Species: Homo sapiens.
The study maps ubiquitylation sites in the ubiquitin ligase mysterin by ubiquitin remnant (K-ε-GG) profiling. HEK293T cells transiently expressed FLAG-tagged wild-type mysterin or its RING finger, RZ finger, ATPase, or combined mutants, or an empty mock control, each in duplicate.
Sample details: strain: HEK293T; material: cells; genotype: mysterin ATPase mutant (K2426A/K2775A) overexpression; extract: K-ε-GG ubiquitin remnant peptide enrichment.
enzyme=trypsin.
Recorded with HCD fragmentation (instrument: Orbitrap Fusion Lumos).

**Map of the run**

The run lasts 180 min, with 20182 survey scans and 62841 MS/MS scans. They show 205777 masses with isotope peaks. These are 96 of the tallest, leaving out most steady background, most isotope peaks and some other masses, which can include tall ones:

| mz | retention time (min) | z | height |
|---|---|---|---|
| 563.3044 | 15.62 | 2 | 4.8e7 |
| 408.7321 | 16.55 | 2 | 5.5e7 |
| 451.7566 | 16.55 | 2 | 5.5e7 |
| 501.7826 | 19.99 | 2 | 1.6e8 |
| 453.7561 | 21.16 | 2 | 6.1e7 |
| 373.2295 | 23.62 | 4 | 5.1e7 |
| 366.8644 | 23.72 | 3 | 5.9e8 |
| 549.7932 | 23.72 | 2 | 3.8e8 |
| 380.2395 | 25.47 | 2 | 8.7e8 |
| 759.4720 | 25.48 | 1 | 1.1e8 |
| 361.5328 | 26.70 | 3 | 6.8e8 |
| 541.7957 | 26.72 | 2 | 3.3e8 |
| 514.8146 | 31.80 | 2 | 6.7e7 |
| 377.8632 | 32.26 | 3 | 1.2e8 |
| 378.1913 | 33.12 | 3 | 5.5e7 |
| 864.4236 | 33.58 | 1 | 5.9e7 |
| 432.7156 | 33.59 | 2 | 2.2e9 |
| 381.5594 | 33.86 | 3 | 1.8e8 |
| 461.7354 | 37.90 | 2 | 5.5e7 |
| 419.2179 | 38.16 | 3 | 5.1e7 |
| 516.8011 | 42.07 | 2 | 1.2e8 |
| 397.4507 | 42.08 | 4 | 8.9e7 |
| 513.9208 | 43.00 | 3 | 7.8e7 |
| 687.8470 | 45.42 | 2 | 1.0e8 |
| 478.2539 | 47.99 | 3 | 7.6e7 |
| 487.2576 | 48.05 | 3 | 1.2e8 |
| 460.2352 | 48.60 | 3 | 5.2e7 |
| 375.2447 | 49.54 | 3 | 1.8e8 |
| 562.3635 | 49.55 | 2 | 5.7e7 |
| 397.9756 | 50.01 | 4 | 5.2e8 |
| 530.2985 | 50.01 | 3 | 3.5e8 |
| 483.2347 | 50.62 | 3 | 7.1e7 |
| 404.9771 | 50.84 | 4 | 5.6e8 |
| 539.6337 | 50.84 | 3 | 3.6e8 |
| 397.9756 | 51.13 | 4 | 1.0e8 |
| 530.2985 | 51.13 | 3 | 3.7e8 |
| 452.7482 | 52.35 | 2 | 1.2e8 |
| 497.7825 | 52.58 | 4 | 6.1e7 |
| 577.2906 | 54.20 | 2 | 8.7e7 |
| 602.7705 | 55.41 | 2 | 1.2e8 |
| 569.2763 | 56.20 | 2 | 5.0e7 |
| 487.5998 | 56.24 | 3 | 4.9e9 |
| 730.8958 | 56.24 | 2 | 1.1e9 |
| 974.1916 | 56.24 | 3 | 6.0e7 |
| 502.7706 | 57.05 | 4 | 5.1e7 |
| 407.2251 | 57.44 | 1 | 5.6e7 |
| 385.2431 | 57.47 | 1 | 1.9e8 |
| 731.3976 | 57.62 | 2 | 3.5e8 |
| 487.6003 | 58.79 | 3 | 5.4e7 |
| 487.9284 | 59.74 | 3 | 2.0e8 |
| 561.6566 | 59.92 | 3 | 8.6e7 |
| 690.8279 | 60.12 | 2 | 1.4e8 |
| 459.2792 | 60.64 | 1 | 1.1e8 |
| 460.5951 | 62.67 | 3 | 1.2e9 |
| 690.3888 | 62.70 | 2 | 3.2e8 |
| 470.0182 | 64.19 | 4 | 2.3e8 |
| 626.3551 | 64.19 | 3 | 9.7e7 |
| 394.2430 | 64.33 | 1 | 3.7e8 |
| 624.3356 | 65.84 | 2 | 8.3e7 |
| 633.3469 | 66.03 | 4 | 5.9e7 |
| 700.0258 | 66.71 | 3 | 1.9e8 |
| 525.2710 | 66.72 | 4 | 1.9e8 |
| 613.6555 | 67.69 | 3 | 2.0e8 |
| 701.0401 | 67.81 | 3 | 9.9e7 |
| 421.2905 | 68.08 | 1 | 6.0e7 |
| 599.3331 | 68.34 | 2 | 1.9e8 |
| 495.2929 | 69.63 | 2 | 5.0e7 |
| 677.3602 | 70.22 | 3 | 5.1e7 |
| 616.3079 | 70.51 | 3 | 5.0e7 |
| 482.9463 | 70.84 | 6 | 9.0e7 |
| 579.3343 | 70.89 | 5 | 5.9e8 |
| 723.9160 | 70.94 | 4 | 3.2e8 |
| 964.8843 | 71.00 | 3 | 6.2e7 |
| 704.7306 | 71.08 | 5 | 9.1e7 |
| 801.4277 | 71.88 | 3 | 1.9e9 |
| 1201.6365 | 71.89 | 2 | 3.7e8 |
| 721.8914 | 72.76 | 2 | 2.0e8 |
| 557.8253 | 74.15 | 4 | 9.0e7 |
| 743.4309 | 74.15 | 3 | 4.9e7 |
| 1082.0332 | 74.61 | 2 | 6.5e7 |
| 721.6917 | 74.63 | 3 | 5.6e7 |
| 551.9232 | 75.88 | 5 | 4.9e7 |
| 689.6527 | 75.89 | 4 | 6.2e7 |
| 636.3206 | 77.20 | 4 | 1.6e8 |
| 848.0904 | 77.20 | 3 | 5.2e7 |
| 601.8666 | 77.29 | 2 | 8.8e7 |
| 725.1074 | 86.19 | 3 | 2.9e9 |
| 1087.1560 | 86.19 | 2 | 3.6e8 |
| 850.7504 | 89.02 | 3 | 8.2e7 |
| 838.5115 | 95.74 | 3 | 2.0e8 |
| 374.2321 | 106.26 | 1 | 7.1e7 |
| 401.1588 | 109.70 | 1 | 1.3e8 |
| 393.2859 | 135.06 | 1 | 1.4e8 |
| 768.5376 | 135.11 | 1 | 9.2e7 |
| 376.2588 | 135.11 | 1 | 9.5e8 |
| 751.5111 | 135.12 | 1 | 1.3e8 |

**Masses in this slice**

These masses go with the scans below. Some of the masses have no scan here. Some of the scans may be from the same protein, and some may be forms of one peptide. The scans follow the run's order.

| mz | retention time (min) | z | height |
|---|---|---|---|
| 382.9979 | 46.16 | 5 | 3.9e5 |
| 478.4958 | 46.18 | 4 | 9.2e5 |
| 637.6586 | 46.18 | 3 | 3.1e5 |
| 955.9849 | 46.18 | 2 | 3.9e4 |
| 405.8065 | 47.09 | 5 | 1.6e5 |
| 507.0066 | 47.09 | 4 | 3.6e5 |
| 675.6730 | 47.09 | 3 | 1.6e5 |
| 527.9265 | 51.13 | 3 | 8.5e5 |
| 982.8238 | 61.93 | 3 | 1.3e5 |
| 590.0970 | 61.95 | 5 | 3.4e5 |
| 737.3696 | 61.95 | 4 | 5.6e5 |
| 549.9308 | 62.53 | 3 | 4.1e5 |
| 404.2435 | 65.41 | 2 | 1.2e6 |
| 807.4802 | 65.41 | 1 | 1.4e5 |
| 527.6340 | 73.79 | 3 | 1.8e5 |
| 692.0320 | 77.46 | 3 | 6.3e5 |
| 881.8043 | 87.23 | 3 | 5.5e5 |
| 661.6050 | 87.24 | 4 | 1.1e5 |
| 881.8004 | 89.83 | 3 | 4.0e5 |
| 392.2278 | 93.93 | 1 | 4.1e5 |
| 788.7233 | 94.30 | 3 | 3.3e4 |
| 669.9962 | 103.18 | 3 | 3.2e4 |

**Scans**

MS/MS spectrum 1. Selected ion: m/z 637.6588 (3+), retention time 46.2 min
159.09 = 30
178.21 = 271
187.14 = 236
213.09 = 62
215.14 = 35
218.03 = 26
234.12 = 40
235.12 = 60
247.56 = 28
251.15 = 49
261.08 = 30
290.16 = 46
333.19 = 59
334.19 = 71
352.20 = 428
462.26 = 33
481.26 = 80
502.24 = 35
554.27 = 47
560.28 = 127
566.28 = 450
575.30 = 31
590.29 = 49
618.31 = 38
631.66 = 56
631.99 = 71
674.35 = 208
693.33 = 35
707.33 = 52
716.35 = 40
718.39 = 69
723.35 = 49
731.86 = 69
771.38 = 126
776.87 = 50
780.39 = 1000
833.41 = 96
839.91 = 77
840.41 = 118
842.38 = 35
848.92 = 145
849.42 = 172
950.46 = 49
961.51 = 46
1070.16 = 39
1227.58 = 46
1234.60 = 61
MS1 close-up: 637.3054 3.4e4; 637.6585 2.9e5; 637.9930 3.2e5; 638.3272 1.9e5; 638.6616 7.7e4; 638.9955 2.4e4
Match: TLHPDLGTDKDKEQWK (0.99)
Interpreted peaks: 780.39 [y13^2], 566.28 [y14^3], 352.20 [b3], 187.14 [a2], 674.35 [y11^2], 849.42 [y14^2+i], 848.92 [y14^2], 771.38 [y13-H2O^2], 840.41 [y14-H2O^2+i], 833.41 [y6], 481.26 [y7^2], 839.91 [y14-H2O^2], 631.99 [parent-NH3^3], 334.19 [b3-H2O], 731.86 [y12^2], 718.39 [y5], 213.09 [internal PD], 1234.60 [y10], 235.12 [internal HP], 333.19 [y2], 631.66 [parent-H2O^3], 723.35 [y12-NH3^2], 950.46 [b9], 590.29 [y4], 251.15 [internal LH], 961.51 [y7], 215.14 [b2], 159.09 [imm(W)]

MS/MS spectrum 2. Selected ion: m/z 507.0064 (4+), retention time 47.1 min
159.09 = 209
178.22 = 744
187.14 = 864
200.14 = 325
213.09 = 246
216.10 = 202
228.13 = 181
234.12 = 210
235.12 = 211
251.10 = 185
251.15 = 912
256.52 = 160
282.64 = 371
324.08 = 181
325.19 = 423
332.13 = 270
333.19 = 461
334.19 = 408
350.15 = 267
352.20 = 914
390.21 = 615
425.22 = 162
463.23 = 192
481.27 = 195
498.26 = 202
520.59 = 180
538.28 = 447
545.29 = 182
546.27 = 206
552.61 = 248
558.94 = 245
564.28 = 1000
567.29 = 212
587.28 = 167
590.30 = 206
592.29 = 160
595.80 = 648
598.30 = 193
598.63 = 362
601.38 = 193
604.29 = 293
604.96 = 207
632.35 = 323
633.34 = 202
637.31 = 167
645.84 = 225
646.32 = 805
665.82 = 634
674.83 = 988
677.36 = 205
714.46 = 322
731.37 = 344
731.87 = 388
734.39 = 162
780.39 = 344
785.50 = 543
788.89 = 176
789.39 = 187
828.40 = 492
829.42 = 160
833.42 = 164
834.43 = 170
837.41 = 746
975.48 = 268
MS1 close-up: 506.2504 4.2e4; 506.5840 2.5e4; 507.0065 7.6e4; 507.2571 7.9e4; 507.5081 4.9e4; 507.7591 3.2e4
Compared with scan 1, this peptide measures about 114.04 Da heavier. Shared peaks include scan 1's b3, y2, y4 and y6. Moved by the same mass, divided by the ion's charge: that scan's y7^2 to 538.28, y11^2 to 731.37, y12^2 to 788.89, y13^2 to 837.41, y14^3 to 604.29.
Match: TLHPDLGTDK[GG]DKEQWK (0.98)
Interpreted peaks: 564.28 [b5], 674.83 [y10^2], 352.20 [b3], 251.15 [internal LH], 187.14 [a2], 646.32 [y9^2], 837.41 [y13^2], 595.80 [y8^2], 665.82 [y10-H2O^2], 828.40 [y13-H2O^2], 333.19 [y2], 538.28 [y7^2], 334.19 [b3-H2O], 731.87 [y11^2+i], 282.64 [b5^2], 731.37 [y11^2], 604.29 [y14^3], 350.15 [internal HPD], 213.09 [internal PD], 235.12 [internal HP], 159.09 [imm(W)], 546.27 [b5-H2O], 590.30 [y4], 677.36 [b6], 463.23 [internal LHPD], 789.39 [y12^2+i], 788.89 [y12^2], 587.28 [y8-NH3^2], 637.31 [y9-H2O^2], 833.42 [y6], 734.39 [b7]

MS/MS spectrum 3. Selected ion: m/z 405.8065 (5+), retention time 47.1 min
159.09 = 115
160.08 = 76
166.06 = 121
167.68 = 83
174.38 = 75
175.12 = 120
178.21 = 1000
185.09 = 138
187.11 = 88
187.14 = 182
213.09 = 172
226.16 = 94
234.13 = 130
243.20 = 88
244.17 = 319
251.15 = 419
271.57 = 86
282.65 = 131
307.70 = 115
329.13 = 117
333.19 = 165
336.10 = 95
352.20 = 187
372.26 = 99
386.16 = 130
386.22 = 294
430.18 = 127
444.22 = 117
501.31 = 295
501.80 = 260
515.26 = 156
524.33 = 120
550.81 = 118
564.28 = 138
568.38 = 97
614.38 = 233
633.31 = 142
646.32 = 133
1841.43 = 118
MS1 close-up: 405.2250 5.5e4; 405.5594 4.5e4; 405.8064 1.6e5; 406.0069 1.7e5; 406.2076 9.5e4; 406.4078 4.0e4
The same neutral mass as scan 2, at another charge and at about the same time. A modification may sit on another residue here, which would move the fragments between the two sites. Shared peaks include scan 2's b3, b5, b5^2, y2 and y9^2.
Match: TLHPDLGTDKDK[GG]EQWK (0.60); or TLHPDLGTDK[GG]DKEQWK (0.25)
The peaks do not settle the modification site.
Interpreted peaks for the first candidate: 352.20 [b3], 187.14 [a2], 333.19 [y2], 564.28 [b5], 646.32 [y9^2], 282.65 [b5^2], 444.22 [y3-NH3], 159.09 [imm(W)]

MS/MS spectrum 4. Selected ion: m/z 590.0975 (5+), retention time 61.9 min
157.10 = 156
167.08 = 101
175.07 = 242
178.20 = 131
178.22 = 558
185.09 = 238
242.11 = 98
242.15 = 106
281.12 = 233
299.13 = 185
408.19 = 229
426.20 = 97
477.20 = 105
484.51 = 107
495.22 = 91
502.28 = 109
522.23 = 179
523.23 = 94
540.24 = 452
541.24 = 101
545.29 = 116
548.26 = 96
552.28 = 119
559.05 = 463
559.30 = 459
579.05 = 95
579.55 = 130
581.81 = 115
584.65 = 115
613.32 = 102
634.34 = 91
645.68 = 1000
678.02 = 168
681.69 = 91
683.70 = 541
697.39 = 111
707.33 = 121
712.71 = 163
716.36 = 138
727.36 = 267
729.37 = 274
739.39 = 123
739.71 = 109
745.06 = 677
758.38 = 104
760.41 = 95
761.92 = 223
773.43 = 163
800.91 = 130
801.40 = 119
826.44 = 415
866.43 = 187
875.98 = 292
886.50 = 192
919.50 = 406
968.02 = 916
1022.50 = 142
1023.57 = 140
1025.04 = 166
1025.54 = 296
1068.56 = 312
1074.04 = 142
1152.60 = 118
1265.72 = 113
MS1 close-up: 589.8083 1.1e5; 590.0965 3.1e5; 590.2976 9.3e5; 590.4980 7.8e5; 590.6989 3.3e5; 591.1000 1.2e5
Match: SSPSGPSNPSNPSVEEKLEHLEK[GG]QVR (0.99)
Interpreted peaks: 645.68 [y15^3], 968.02 [y15^2], 745.06 [y18^3], 683.70 [y16^3], 540.24 [internal PSGPSN], 826.44 [y12^2], 919.50 [y14^2], 1068.56 [y17^2], 1025.54 [y16^2+i], 875.98 [y13^2], 175.07 [b2], 185.09 [internal SP], 281.12 [internal PSN-H2O], 761.92 [y11^2], 886.50 [y6], 299.13 [internal PSN], 1025.04 [y16^2], 773.43 [y5], 712.71 [y17^3], 157.10 [internal SP-CO], 1023.57 [y7], 1152.60 [y8], 697.39 [y10^2], 167.08 [internal SP-H2O], 242.11 [internal PSG], 426.20 [internal PSGPS], 495.22 [b6-H2O]

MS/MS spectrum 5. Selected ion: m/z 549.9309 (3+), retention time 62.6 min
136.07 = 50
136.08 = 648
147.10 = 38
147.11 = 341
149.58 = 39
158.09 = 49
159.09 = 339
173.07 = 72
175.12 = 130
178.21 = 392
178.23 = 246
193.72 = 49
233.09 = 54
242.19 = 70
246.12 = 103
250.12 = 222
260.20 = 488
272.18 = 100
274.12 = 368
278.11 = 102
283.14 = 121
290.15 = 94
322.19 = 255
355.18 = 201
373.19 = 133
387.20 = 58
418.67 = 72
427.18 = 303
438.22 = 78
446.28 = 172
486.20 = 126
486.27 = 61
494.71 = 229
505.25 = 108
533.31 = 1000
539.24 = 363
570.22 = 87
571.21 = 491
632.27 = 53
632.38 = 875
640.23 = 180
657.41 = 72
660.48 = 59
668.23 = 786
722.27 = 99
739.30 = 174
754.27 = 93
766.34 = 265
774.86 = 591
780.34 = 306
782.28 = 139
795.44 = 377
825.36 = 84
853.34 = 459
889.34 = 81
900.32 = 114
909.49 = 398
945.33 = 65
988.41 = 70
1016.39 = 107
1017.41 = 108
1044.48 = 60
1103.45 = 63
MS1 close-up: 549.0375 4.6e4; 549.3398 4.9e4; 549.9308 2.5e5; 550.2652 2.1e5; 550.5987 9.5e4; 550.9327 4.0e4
Match: unidentified

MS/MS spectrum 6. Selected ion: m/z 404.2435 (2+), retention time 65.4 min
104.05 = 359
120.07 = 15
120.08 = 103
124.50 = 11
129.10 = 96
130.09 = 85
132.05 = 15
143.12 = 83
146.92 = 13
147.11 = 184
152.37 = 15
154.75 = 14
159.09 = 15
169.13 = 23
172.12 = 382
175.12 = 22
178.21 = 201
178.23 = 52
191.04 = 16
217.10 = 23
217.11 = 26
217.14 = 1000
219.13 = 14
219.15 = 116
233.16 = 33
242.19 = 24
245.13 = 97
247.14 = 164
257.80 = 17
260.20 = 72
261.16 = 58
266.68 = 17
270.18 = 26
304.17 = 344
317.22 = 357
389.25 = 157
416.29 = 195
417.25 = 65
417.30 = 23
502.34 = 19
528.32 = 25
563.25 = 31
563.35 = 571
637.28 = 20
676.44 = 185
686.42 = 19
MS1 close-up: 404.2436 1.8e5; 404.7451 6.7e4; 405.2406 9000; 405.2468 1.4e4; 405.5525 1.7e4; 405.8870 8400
Match: MIFVGIK (0.99)
Interpreted peaks: 217.14 [a2], 563.35 [y5], 104.05 [imm(M)], 317.22 [y3], 304.17 [internal FVG], 416.29 [y4], 676.44 [y6], 147.11 [y1], 247.14 [internal FV], 219.15 [internal FV-CO], 120.08 [imm(F)], 245.13 [b2], 129.10 [y1-H2O], 130.09 [y1-NH3], 260.20 [y2], 417.25 [internal IFVG], 261.16 [internal IF], 233.16 [internal IF-CO], 270.18 [internal VGI], 242.19 [y2-H2O]

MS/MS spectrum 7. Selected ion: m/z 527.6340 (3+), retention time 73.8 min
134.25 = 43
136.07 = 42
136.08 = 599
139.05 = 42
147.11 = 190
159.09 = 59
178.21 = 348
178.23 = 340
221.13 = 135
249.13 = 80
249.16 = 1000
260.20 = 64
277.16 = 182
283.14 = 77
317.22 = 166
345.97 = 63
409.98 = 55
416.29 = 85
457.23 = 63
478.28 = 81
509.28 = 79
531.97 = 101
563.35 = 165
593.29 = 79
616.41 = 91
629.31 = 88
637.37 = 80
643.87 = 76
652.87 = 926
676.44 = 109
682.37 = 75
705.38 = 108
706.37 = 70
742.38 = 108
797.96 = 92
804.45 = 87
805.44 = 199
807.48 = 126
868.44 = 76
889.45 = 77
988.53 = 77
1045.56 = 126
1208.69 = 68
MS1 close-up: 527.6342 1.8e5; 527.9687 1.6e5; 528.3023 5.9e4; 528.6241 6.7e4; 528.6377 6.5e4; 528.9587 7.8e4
Against scan 6, this peptide measures about 773.41 Da heavier. Recurring here: that scan's y1, y2, y3, y4, y5 and y6.
Match: YIPGTK[GG]MIFVGIK (0.99)
Interpreted peaks: 249.16 [a2], 652.87 [y11^2], 136.08 [imm(Y)], 147.11 [y1], 277.16 [b2], 317.22 [y3], 563.35 [y5], 807.48 [y7], 676.44 [y6], 416.29 [y4], 643.87 [y11-H2O^2], 260.20 [y2]

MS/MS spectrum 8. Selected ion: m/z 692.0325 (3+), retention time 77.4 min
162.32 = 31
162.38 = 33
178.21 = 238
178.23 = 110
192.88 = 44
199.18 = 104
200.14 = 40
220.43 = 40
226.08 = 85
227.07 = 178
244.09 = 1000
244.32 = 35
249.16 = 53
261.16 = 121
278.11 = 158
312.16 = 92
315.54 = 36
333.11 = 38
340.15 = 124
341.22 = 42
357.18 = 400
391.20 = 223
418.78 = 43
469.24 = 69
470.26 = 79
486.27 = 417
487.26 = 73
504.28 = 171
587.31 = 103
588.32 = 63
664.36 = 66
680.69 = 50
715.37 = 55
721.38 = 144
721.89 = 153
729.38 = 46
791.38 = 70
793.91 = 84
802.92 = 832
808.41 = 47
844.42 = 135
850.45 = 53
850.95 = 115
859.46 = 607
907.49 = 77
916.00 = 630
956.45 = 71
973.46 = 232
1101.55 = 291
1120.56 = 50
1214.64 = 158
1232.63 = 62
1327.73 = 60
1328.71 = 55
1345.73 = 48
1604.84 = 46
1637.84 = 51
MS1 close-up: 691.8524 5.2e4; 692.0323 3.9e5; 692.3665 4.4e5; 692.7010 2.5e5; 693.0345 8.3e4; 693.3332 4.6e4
Match: DQLIYNLLKEEQTPQNK (0.99)
Interpreted peaks: 244.09 [b2], 802.92 [y13^2], 916.00 [y15^2], 859.46 [y14^2], 486.27 [y4], 357.18 [b3], 1101.55 [y9], 973.46 [y8], 391.20 [internal IYN], 227.07 [b2-NH3], 504.28 [internal LIYN], 1214.64 [y10], 278.11 [internal YN], 721.89 [y12^2+i], 721.38 [y12^2], 844.42 [y7], 340.15 [b3-NH3], 261.16 [y2], 850.95 [y14-NH3^2], 587.31 [y5], 226.08 [b2-H2O], 793.91 [y13-H2O^2], 470.26 [b4], 907.49 [y15-NH3^2], 469.24 [y4-NH3], 664.36 [y11^2], 1327.73 [y11], 715.37 [y6], 850.45 [y14-H2O^2], 1604.84 [y13], 341.22 [internal NLL]

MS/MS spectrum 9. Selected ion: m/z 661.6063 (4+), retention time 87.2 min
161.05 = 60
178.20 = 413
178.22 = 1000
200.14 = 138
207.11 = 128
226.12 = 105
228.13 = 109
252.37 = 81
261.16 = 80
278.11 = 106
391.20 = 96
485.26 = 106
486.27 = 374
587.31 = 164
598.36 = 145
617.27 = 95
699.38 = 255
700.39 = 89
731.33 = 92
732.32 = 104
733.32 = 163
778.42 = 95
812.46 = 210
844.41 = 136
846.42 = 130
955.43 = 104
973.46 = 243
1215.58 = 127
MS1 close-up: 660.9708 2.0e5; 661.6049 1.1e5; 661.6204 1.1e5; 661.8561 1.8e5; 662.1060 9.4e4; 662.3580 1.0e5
Against scan 8, this peptide measures about 569.32 Da heavier. The peaks in common include that scan's y2, y4, y5, y7 and y8.
Match: [Acetyl]-ATLKDQLIYNLLK[GG]EEQTPQNK (0.90)
Interpreted peaks: 486.27 [y4], 699.38 [b6], 973.46 [y8], 812.46 [b7], 587.31 [y5], 598.36 [internal LLK[GG]E], 844.41 [y7], 1215.58 [y9], 955.43 [y8-H2O], 391.20 [internal IYN], 778.42 [y12^2], 261.16 [y2]

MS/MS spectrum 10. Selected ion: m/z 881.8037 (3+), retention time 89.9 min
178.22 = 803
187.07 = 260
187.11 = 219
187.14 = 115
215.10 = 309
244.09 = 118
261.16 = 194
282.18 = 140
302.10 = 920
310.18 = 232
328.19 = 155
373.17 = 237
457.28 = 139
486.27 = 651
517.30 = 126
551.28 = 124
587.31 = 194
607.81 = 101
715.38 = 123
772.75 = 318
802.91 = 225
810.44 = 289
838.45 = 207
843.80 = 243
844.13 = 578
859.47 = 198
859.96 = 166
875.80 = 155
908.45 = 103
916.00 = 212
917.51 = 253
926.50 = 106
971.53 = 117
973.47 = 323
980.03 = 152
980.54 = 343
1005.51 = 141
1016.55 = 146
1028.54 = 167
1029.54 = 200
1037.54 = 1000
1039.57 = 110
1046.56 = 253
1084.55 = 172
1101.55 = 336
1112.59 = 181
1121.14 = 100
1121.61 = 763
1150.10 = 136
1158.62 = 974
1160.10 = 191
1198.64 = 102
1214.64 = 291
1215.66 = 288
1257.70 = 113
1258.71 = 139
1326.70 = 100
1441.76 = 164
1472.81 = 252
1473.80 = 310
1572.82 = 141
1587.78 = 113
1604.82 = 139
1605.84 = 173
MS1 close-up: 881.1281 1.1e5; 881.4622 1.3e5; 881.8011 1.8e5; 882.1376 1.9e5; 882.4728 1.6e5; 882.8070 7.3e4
Same neutral mass as scan 9, at another charge, but 3 min later. A modification may sit on another residue here, which would move the fragments between the two sites. Recurring here: that scan's y2, y4, y5 and y8.
Match: [Acetyl]-ATLK[GG]DQLIYNLLKEEQTPQNK (0.99)
Interpreted peaks: 1037.54 [y17^2], 1158.62 [y18^2], 486.27 [y4], 844.13 [y20^3], 980.54 [y16^2+i], 1101.55 [y9], 973.47 [y8], 772.75 [y18^3], 215.10 [b2], 1214.64 [y10], 810.44 [y19^3], 310.18 [b3-H2O], 802.91 [y13^2], 187.11 [a2], 916.00 [y15^2], 859.47 [y14^2], 587.31 [y5], 261.16 [y2], 1028.54 [y17-H2O^2], 1441.76 [y12], 875.80 [parent-H2O^3], 328.19 [b3], 980.03 [y16^2], 457.28 [internal TLK[GG]], 1604.82 [y13], 1150.10 [y18-NH3^2], 551.28 [y9^2], 715.38 [y6], 244.09 [internal DQ], 971.53 [y16-NH3^2], 1587.78 [y13-NH3], 1039.57 [b8], 926.50 [b7], 607.81 [y10^2]

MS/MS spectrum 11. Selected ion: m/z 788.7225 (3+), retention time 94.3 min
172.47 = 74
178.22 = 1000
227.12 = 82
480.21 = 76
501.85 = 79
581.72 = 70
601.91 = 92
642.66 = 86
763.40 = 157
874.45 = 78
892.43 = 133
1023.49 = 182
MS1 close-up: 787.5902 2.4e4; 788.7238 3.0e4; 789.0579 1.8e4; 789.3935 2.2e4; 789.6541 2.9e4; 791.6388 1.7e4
Match: NK[GG]GIIWGEDTLMEYLENPK (0.60); or something else (0.40)
Interpreted peaks: 1023.49 [y8], 763.40 [y6], 892.43 [y7], 874.45 [y7-H2O]

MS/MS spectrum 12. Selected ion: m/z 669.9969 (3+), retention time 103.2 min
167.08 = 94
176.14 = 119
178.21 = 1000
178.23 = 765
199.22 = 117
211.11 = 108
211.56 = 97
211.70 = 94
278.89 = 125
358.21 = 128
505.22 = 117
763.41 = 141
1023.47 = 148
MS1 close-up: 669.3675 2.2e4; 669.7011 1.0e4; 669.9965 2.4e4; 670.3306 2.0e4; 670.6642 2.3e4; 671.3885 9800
Match: GIIWGEDTLMEYLENPK (0.60); or something else (0.40)
Interpreted peaks: 1023.47 [y8], 763.41 [y6], 358.21 [y3]

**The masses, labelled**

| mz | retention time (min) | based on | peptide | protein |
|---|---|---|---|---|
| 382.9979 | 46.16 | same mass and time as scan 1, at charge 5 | TLHPDLGTDKDKEQWK | LDHA |
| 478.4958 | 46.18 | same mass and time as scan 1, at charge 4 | TLHPDLGTDKDKEQWK | LDHA |
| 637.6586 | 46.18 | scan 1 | TLHPDLGTDKDKEQWK | LDHA |
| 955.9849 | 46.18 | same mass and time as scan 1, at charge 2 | TLHPDLGTDKDKEQWK | LDHA |
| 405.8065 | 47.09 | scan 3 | TLHPDLGTDKDK[GG]EQWK (site uncertain) | LDHA |
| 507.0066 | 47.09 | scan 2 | TLHPDLGTDK[GG]DKEQWK | LDHA |
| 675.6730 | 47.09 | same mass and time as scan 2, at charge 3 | TLHPDLGTDK[GG]DKEQWK | LDHA |
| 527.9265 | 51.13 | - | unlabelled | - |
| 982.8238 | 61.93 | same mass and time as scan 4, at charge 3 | SSPSGPSNPSNPSVEEKLEHLEK[GG]QVR | BRI3BP |
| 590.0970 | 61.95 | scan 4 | SSPSGPSNPSNPSVEEKLEHLEK[GG]QVR | BRI3BP |
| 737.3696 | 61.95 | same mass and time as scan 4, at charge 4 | SSPSGPSNPSNPSVEEKLEHLEK[GG]QVR | BRI3BP |
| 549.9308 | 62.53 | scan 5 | unlabelled | - |
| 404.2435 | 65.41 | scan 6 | MIFVGIK | CYCS |
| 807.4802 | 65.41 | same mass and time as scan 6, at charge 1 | MIFVGIK | CYCS |
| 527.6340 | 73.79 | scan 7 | YIPGTK[GG]MIFVGIK | CYCS |
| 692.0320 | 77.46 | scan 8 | DQLIYNLLKEEQTPQNK | LDHA |
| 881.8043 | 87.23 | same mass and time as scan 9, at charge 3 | [Acetyl]-ATLKDQLIYNLLK[GG]EEQTPQNK | LDHA |
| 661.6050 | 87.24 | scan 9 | [Acetyl]-ATLKDQLIYNLLK[GG]EEQTPQNK | LDHA |
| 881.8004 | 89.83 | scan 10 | [Acetyl]-ATLK[GG]DQLIYNLLKEEQTPQNK | LDHA |
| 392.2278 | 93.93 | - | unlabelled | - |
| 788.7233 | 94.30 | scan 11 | NK[GG]GIIWGEDTLMEYLENPK (uncertain) | CYCS, if the peptide is right |
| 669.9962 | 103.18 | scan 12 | GIIWGEDTLMEYLENPK (uncertain) | CYCS, if the peptide is right |

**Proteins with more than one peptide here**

- Scans 1, 2, 3, 8, 9 and 10: 3 peptides of L-lactate dehydrogenase A chain (LDHA, P00338). These scans cover residues 2-22 and 213-228 of its 332 residues.
- Scans 6 and 7: 2 peptides of Cytochrome c (CYCS, P99999). These scans cover residues 75-87 of its 105 residues. Scans 11 and 12 may belong here too.